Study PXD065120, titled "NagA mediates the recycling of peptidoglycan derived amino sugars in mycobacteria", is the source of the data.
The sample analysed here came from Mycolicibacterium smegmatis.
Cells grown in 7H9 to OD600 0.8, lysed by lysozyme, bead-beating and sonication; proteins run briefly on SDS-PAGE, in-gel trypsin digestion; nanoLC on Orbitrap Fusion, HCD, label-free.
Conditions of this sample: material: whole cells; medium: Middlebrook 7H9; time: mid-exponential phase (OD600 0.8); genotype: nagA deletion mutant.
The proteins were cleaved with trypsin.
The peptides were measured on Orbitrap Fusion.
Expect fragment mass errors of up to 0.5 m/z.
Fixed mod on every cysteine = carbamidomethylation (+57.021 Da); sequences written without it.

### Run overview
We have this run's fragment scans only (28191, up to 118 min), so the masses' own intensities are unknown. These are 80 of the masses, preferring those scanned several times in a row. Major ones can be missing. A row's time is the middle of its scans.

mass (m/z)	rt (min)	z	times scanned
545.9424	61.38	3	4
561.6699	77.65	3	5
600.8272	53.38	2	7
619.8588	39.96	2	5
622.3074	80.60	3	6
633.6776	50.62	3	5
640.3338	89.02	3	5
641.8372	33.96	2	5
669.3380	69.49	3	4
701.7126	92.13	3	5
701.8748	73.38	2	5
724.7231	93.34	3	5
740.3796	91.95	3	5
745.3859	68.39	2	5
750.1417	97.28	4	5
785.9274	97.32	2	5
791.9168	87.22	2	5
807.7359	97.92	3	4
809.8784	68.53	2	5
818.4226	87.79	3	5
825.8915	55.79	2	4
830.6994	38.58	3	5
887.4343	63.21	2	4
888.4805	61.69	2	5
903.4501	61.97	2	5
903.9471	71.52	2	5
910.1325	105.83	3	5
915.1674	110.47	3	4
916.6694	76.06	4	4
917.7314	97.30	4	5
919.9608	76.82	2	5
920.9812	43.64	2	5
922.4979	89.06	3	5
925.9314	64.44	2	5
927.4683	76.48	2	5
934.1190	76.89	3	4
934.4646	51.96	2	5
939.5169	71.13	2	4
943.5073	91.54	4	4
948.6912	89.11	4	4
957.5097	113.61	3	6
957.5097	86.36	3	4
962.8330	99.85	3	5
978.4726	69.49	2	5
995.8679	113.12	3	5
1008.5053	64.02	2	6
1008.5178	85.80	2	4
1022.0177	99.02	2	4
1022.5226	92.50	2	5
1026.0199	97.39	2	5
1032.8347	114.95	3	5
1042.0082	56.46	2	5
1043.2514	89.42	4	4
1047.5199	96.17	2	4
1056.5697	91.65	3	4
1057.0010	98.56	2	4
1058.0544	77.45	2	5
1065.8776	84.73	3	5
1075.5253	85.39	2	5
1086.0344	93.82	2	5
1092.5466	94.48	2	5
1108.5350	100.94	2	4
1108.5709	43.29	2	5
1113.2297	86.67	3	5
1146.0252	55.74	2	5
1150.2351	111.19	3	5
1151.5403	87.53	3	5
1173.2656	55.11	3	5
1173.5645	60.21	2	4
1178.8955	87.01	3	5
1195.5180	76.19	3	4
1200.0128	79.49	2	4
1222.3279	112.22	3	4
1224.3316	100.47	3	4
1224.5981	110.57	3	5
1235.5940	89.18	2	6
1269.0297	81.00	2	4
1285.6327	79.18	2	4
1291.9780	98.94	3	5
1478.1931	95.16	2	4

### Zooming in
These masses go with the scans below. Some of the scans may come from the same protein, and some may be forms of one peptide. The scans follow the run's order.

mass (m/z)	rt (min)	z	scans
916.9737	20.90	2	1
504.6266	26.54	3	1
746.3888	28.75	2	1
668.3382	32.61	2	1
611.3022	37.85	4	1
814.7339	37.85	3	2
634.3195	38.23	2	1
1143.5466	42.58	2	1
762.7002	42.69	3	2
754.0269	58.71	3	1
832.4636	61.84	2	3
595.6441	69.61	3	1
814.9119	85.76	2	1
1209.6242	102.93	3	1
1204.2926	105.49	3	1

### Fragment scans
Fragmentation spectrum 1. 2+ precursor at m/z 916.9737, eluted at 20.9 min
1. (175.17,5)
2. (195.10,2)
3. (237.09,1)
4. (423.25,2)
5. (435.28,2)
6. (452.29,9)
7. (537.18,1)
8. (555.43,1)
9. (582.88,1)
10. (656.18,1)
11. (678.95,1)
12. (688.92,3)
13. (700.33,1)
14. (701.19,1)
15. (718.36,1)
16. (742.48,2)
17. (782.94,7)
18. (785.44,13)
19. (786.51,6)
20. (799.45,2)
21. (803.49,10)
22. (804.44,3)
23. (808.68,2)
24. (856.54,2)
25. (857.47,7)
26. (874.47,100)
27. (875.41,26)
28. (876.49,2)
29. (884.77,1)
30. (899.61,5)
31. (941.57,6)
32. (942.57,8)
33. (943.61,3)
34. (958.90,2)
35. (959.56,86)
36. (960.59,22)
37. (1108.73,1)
Candidate: no confident match

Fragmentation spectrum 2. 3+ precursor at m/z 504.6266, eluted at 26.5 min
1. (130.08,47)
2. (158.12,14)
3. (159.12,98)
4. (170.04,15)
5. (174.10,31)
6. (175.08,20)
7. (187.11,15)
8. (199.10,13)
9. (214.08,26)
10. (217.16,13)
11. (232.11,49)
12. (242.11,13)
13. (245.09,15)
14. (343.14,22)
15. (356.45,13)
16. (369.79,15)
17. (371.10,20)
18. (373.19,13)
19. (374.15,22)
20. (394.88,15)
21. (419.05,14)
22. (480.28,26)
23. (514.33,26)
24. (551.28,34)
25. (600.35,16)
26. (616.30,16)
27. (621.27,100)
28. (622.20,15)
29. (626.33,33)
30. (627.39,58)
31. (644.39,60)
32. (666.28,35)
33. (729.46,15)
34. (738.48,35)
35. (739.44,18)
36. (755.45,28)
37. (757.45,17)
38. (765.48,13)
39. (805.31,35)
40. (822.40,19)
Candidate: TDRVATIQLNRPK [very strong, 99%]
Fragment assignments: b6 = 644.39, y5 = 627.39, y1-NH3 = 130.08, y6 = 755.45, y4 = 514.33, b7 = 757.45, b3(2+) = 187.11, b3 = 373.19, b2-H2O = 199.10, b2 = 217.16

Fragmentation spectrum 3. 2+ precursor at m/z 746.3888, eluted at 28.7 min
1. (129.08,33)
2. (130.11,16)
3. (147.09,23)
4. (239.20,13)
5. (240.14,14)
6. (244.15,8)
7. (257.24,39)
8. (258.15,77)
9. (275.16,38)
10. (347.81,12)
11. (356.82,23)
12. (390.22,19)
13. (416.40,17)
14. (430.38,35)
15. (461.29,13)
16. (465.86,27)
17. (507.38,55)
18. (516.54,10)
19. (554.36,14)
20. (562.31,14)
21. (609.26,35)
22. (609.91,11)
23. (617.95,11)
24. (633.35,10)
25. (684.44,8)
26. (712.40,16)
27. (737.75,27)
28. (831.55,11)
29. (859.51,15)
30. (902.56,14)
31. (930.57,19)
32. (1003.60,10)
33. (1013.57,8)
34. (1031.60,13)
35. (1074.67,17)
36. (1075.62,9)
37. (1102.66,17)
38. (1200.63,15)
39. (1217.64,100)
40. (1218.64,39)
Candidate: RLFHSAFATADQK [very strong, 99%]
Fragment assignments: b11 = 1217.64, y2-NH3 = 258.15, b11 iso1 = 1218.64, y2-H2O = 257.24, y2 = 275.16, b7(2+) = 430.38, b11(2+) = 609.26, a1 or y1-H2O = 129.08, b8(2+) = 465.86, y1 = 147.09, b6(2+) = 356.82, b8 = 930.57, y3 = 390.22, b10 = 1102.66, b6 = 712.40, b7 = 859.51, b11-NH3 = 1200.63, y5 = 562.31, b4 = 554.36, a8 = 902.56, y4 = 461.29, b9 = 1031.60, b9(2+) = 516.54, a9 = 1003.60, y6 = 633.35, a6 = 684.44, b9-H2O = 1013.57

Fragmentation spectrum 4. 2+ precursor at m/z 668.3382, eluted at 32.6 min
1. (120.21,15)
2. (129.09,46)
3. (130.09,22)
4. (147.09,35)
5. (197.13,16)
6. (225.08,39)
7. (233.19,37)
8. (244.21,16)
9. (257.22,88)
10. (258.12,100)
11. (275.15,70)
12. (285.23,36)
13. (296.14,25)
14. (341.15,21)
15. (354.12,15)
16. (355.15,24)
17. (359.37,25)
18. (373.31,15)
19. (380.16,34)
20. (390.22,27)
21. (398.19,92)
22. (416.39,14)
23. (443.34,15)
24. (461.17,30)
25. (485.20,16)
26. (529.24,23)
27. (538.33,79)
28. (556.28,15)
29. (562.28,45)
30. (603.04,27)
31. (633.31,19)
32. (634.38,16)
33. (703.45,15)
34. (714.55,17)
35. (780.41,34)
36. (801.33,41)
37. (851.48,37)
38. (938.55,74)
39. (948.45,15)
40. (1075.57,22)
Against scan 3, this peptide measures about 156.10 Da lighter. The peaks in common include that scan's y1, y2, y3, y4, y5 and y6. Shifted by that mass: that scan's b4 to 398.19 (b3 here), b6 to 556.28 (b5 here), b7 to 703.45 (b6 here).
Candidate: LFHSAFATADQK [very strong, 99%]
Fragment assignments: y2-NH3 = 258.12, b3 = 398.19, y2-H2O = 257.22, b5-H2O or y10(2+) = 538.33, y9 = 938.55, y2 = 275.15, y1-H2O = 129.09, y5 = 562.28, y8 = 851.48, a2 = 233.19, y1 = 147.09, y7 = 780.41, b3-H2O = 380.16, y4 = 461.17, y3 = 390.22, y11-H2O(2+) = 603.04, y10-H2O(2+) = 529.24, y10 = 1075.57, y6 = 633.31, b4 = 485.20, b6 = 703.45, imm(F) = 120.21, b5 = 556.28

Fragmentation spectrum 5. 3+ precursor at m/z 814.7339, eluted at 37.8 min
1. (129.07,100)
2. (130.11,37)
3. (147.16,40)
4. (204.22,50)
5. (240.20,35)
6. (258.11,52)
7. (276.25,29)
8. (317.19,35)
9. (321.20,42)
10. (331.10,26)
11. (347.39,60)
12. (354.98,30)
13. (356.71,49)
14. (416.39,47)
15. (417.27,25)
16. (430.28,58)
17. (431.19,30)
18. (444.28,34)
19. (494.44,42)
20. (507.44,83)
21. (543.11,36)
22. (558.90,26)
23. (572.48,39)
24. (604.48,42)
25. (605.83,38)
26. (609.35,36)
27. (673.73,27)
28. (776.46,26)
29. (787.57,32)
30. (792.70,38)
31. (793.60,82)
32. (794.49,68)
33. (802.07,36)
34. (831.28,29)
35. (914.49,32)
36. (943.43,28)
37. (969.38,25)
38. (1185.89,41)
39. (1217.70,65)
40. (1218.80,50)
Against scan 3, this peptide measures about 950.42 Da heavier. Shared peaks include that scan's b6(2+), b7(2+), b11, b11(2+) and y1.
Candidate: RLFHSAFATADQKEGM[+15.9949]AAFAEK [very strong, 99%]
Fragment assignments: a1 or y1-H2O = 129.07, b11 = 1217.70, y3 = 347.39, b7(2+) = 430.28, b11 iso1 = 1218.80, b6(2+) = 356.71, b5(2+) = 321.20, y4 = 494.44, y1 = 147.16, y15(2+) = 792.70, b11(2+) = 609.35, b14(2+) = 802.07, y2 = 276.25, b12(2+) = 673.73, y9 = 969.38

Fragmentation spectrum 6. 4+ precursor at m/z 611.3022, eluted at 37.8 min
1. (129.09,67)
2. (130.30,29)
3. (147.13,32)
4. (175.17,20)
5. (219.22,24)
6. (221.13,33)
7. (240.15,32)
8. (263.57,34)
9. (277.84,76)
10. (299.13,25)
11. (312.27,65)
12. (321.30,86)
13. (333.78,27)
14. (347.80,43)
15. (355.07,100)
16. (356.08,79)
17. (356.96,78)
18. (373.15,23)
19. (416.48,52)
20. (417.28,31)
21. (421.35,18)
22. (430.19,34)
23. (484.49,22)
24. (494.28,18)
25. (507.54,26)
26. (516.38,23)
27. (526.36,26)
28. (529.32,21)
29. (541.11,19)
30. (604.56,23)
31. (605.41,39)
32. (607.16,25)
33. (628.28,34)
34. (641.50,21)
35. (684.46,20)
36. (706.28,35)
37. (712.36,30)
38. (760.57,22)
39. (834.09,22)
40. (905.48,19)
Same neutral mass as scan 5, in a different charge state and at about the same time. Recurring here: that scan's b5(2+), b7(2+), y1 and y4.
Candidate: RLFHSAFATADQKEGM[+15.9949]AAFAEK [strong, 90%]
Fragment assignments: b5(2+) = 321.30, b4(2+) = 277.84, a1 or y1-H2O = 129.09, y13(2+) = 706.28, b7(2+) = 430.19, y1 = 147.13, b6 = 712.36, a4 = 526.36, precursor-H2O(4+) = 607.16, b9(2+) = 516.38, b5 = 641.50, a6 = 684.46, y4 = 494.28

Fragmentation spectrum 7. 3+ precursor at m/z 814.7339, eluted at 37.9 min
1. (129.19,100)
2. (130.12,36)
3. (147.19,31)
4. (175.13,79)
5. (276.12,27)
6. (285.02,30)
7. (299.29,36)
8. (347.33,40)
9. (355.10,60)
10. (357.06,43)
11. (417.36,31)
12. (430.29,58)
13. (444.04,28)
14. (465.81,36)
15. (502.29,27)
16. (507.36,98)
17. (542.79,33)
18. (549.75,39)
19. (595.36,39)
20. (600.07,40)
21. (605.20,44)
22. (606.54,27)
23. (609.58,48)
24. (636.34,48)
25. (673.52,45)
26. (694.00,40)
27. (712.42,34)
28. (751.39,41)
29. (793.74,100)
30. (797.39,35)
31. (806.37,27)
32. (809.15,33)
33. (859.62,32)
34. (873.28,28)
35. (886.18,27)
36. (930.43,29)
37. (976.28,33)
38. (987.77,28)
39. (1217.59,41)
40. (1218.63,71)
Same precursor as scan 5 and at about the same time. Shared peaks include that scan's b6(2+), b7(2+), b11, b11(2+), b12(2+), y1, y2 and y3.
Candidate: RLFHSAFATADQKEGM[+15.9949]AAFAEK [strong, 90%]
Fragment assignments: a1 or y1-H2O = 129.19, b7(2+) = 430.29, b11(2+) = 609.58, y6 = 636.34, b12(2+) = 673.52, b6(2+) = 357.06, b11 = 1217.59, y3 = 347.33, b8(2+) = 465.81, b6 = 712.42, b7 = 859.62, y1 = 147.19, b3 = 417.36, b8 = 930.43, y2 = 276.12

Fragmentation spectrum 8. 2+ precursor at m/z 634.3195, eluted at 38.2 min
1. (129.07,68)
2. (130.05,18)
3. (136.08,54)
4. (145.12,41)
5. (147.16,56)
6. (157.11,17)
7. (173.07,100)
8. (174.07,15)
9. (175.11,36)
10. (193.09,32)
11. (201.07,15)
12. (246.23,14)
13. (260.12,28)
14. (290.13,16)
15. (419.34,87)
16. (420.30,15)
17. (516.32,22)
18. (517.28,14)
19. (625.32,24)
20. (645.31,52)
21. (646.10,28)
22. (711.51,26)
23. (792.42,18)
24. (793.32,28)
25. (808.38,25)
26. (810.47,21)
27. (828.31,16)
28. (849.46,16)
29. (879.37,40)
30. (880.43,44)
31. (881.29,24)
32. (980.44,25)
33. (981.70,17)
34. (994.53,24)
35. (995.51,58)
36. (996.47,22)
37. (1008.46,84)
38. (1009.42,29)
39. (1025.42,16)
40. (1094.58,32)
Candidate: RFDPEYAELK [very strong, 99%]
Fragment assignments: b3 = 419.34, b8 = 1008.46, a1 or y1-H2O = 129.07, y1 = 147.16, imm(Y) = 136.08, b5 = 645.31, b7 = 879.37, b8 iso1 = 1009.42, y2 = 260.12, b6 = 808.38, a8 = 980.44, precursor-H2O(2+) = 625.32, b4 = 516.32, y7 = 849.46, b3 iso1 = 420.30

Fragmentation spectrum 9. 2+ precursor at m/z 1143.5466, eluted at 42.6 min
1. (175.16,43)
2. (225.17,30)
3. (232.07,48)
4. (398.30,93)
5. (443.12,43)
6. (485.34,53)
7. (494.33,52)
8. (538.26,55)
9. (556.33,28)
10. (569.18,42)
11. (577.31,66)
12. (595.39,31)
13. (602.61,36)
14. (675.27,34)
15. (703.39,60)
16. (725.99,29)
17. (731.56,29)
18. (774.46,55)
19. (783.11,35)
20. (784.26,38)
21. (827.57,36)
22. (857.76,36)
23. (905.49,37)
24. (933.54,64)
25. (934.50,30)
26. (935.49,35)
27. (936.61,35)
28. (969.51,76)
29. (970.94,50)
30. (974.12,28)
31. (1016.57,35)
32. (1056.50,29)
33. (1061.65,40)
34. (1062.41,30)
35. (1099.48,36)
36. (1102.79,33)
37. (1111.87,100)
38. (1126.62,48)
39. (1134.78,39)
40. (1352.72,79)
Relative to scan 6, the neutral mass is about 156.10 Da lighter. The peaks in common include scan 6's y4. Moved by the same mass: scan 6's b5 to 485.34 (b4 here), b6 to 556.33 (b5 here).
Candidate: LFHSAFATADQKEGM[+15.9949]AAFAEK [very strong, 99%]
Fragment assignments: b3 = 398.30, y9 = 969.51, b6 = 703.39, b7 = 774.46, b5-H2O = 538.26, b4 = 485.34, y4 = 494.33, b10 = 1061.65, precursor-H2O(2+) = 1134.78, b11(2+) = 595.39, b5 = 556.33

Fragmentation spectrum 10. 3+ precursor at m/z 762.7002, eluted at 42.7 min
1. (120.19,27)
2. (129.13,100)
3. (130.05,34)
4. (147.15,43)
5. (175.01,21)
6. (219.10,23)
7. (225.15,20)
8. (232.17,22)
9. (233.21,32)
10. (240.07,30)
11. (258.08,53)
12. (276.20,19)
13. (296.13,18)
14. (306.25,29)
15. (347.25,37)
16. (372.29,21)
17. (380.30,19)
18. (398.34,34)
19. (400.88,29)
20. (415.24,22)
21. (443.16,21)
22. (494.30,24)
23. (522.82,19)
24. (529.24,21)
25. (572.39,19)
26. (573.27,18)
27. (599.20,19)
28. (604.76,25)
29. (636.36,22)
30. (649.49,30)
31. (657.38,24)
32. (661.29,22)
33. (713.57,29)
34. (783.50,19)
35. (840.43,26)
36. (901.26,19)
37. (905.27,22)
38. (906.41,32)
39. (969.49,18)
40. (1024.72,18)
Same neutral mass as scan 9, at another charge and at about the same time. Shared peaks include that scan's b3, y4 and y9.
Candidate: LFHSAFATADQKEGM[+15.9949]AAFAEK [very strong, 99%]
Fragment assignments: y1-H2O = 129.13, y1 = 147.15, y3 = 347.25, b3 = 398.34, a2 = 233.21, imm(F) = 120.19, y8 = 840.43, y4 = 494.30, y6 = 636.36, y7 = 783.50, y2 = 276.20, b3-H2O = 380.30, y17(2+) = 901.26, y9 = 969.49

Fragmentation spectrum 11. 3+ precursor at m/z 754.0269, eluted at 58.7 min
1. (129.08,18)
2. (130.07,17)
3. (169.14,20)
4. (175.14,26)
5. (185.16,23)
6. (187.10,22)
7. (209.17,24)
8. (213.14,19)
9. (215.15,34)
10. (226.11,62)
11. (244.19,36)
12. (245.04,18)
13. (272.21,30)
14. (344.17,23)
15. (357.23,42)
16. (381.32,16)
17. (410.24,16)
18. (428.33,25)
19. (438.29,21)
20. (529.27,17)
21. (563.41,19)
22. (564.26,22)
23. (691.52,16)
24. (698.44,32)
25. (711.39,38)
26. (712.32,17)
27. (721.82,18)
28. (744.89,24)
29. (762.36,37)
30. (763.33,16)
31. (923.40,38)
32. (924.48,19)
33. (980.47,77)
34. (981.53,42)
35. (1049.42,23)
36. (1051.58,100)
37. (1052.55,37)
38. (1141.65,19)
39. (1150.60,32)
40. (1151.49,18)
Candidate: VDEFEAQHVNETVAQLQM[+15.9949]R [strong, 90%]
Fragment assignments: y6 = 762.36, b2 = 215.15, y1 = 175.14, b3 = 344.17, a2 = 187.10, y4 = 563.41, y12(2+) = 721.82, b7(2+) = 410.24, y5 or b12-H2O(2+) = 691.52, y6 iso1 = 763.33

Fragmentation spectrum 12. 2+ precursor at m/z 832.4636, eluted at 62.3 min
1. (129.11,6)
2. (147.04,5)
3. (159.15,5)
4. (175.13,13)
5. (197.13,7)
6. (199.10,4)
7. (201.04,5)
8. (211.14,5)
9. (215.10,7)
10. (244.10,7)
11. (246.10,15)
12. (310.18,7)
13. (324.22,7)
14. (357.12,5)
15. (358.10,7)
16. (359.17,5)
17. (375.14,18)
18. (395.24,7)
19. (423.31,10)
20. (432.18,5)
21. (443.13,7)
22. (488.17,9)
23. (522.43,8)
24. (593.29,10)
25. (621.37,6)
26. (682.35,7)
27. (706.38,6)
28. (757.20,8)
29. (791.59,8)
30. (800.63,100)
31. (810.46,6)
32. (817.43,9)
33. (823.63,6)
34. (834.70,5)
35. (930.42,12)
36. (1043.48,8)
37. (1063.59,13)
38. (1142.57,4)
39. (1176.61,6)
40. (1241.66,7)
Candidate: VPLIVVLGHDSCGAVK [very strong, 99%]
Fragment assignments: y2 = 246.10, y9 = 930.42, b4 = 423.31, a6 = 593.29, b5 or y10(2+) = 522.43, y10 = 1043.48, b8 = 791.59, a4 = 395.24, b3 = 310.18, b2 = 197.13, y12 = 1241.66, precursor-H2O(2+) = 823.63, y1-H2O = 129.11, a7 = 706.38, y1 = 147.04, y11 = 1142.57

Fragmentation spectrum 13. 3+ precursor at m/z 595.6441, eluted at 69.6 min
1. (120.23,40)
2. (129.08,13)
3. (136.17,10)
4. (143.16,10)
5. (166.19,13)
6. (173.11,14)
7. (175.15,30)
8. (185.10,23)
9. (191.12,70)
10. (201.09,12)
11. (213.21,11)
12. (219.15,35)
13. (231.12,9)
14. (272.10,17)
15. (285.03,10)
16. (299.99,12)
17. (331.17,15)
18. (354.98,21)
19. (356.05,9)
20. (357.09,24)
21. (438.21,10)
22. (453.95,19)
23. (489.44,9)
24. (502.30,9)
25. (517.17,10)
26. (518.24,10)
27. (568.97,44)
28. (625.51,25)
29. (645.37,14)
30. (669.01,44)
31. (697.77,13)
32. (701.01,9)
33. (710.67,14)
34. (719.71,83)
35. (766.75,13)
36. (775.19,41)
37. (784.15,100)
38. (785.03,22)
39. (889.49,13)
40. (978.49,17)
Candidate: AFETSLTEGLLYERR [very strong, 99%]
Fragment assignments: y13(2+) = 784.15, y12(2+) = 719.71, a2 = 191.12, y9(2+) = 568.97, y11(2+) = 669.01, imm(F) = 120.23, b2 = 219.15, y1 = 175.15, y10(2+) = 625.51, y7(2+) = 453.95, y2 = 331.17, y7-NH3 = 889.49, y2(2+) = 166.19, b2-H2O = 201.09, imm(Y) = 136.17

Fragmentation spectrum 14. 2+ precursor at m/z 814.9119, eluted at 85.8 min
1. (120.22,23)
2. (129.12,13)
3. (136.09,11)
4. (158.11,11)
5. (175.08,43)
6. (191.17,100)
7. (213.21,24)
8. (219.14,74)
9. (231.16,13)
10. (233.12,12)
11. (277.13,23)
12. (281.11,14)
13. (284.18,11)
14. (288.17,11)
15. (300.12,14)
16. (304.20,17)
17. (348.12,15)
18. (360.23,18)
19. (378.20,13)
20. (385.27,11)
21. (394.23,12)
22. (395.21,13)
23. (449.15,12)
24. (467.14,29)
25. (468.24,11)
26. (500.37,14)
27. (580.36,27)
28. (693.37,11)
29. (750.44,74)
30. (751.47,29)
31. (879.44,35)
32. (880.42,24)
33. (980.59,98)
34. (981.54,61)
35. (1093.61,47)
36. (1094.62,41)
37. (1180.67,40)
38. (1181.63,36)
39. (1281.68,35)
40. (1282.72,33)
Candidate: AFETSLTEGLLYER [very strong, 99%]
Fragment assignments: a2 = 191.17, y8 = 980.59, y6 or b7 = 750.44, b2 = 219.14, y8 iso1 = 981.54, y9 = 1093.61, y1 = 175.08, y9 iso1 = 1094.62, y10 = 1180.67, y10 iso1 = 1181.63, y11 = 1281.68, y7 = 879.44, y11 iso1 = 1282.72, y3 = 467.14, y4 = 580.36, y7 iso1 = 880.42, imm(F) = 120.22, y2 = 304.20, b3 = 348.12, b4 = 449.15, imm(Y) = 136.09, y5 = 693.37, y3 iso1 = 468.24, y1-NH3 = 158.11

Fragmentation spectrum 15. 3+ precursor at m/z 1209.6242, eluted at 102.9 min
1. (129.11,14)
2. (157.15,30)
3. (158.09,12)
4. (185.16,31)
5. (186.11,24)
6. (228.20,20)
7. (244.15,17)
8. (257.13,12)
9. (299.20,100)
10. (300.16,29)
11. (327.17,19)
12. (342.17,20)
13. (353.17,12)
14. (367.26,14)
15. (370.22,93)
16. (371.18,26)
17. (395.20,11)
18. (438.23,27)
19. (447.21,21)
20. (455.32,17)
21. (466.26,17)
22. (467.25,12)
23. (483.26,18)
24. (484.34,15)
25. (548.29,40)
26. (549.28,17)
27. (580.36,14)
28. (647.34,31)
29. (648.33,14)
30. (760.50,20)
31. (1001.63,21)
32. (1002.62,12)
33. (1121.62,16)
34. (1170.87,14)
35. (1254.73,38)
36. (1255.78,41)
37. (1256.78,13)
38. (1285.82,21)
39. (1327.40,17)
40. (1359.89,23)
Candidate: ALNALNSQVM[+15.9949]TEVTAAAAELDKDPGVGAIIVTGNEK [strong, 90%]
Fragment assignments: b3 = 299.20, b4 = 370.22, y5 = 548.29, y13 = 1254.73, b2 = 185.16, y6 = 647.34, a2 = 157.15, b4 iso1 = 371.18, y10 = 1001.63, y4 = 447.21, y7 = 760.50, b5 = 483.26, a5 = 455.32, b5-NH3 = 466.26, y5 iso1 = 549.28, b6-NH3 or b11(2+) = 580.36, y1-H2O = 129.11, y6 iso1 = 648.33, y10 iso1 = 1002.62, b4-NH3 = 353.17

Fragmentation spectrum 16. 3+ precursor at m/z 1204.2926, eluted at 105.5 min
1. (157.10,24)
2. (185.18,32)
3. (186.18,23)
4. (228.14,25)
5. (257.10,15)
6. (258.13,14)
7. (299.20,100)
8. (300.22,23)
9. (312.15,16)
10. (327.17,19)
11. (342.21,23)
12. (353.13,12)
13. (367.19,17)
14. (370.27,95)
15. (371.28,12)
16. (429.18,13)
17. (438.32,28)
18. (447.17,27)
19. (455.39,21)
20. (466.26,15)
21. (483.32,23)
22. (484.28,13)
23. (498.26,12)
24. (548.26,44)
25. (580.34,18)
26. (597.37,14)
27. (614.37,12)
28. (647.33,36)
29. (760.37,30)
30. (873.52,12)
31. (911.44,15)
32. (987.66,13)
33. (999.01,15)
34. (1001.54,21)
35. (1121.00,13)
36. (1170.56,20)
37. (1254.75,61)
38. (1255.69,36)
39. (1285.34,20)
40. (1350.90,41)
Relative to scan 15, this peptide measures about 15.99 Da lighter. Shared peaks include that scan's b4, b5, y4, y5, y6, y7, y10 and y13.
Candidate: ALNALNSQVMTEVTAAAAELDKDPGVGAIIVTGNEK [very strong, 99%]
Fragment assignments: b3 = 299.20, b4 = 370.27, y13 = 1254.75, y5 = 548.26, y27(2+) = 1350.90, y13 iso1 = 1255.69, y6 = 647.33, b2 = 185.18, y7 = 760.37, y4 = 447.17, a2 = 157.10, a4 = 342.21, b5 = 483.32, a5 = 455.39, y10 = 1001.54, y26(2+) = 1285.34, b6-NH3 = 580.34, b5-NH3 = 466.26, b9 = 911.44, y20(2+) = 999.01, b6 = 597.37, y4-H2O = 429.18, b4-NH3 = 353.13, y8 = 873.52, b4 iso1 = 371.28

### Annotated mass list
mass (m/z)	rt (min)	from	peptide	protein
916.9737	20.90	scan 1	unlabelled	-
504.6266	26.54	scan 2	TDRVATIQLNRPK	Probable enoyl-CoA hydratase echA8 (A0R2Y5)
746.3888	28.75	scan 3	RLFHSAFATADQK	Probable enoyl-CoA hydratase echA8 (A0R2Y5)
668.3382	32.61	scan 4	LFHSAFATADQK	Probable enoyl-CoA hydratase echA8 (A0R2Y5)
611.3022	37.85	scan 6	RLFHSAFATADQKEGM[+15.9949]AAFAEK	Probable enoyl-CoA hydratase echA8 (A0R2Y5)
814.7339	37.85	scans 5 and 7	RLFHSAFATADQKEGM[+15.9949]AAFAEK	Probable enoyl-CoA hydratase echA8 (A0R2Y5)
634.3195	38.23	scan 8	RFDPEYAELK	iolG
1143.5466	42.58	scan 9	LFHSAFATADQKEGM[+15.9949]AAFAEK	Probable enoyl-CoA hydratase echA8 (A0R2Y5)
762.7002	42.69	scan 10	LFHSAFATADQKEGM[+15.9949]AAFAEK	Probable enoyl-CoA hydratase echA8 (A0R2Y5)
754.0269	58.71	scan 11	VDEFEAQHVNETVAQLQM[+15.9949]R	cynT
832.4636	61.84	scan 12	VPLIVVLGHDSCGAVK	cynT
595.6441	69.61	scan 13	AFETSLTEGLLYERR	Probable enoyl-CoA hydratase echA8 (A0R2Y5)
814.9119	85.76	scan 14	AFETSLTEGLLYER	Probable enoyl-CoA hydratase echA8 (A0R2Y5)
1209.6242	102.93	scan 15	ALNALNSQVM[+15.9949]TEVTAAAAELDKDPGVGAIIVTGNEK	Probable enoyl-CoA hydratase echA8 (A0R2Y5)
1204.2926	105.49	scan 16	ALNALNSQVMTEVTAAAAELDKDPGVGAIIVTGNEK	Probable enoyl-CoA hydratase echA8 (A0R2Y5)

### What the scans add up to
- Scans 2, 3, 4, 5, 6, 7, 9, 10, 13, 14, 15 and 16: 8 peptides of Probable enoyl-CoA hydratase echA8 (MSMEG_5277, A0R2Y5). These scans cover residues 12-60 and 215-250 of its 258 residues.
- Scans 11 and 12: 2 peptides of Carbonic anhydrase (cynT, A0R566). These scans cover residues 96-111 and 149-167 of its 206 residues.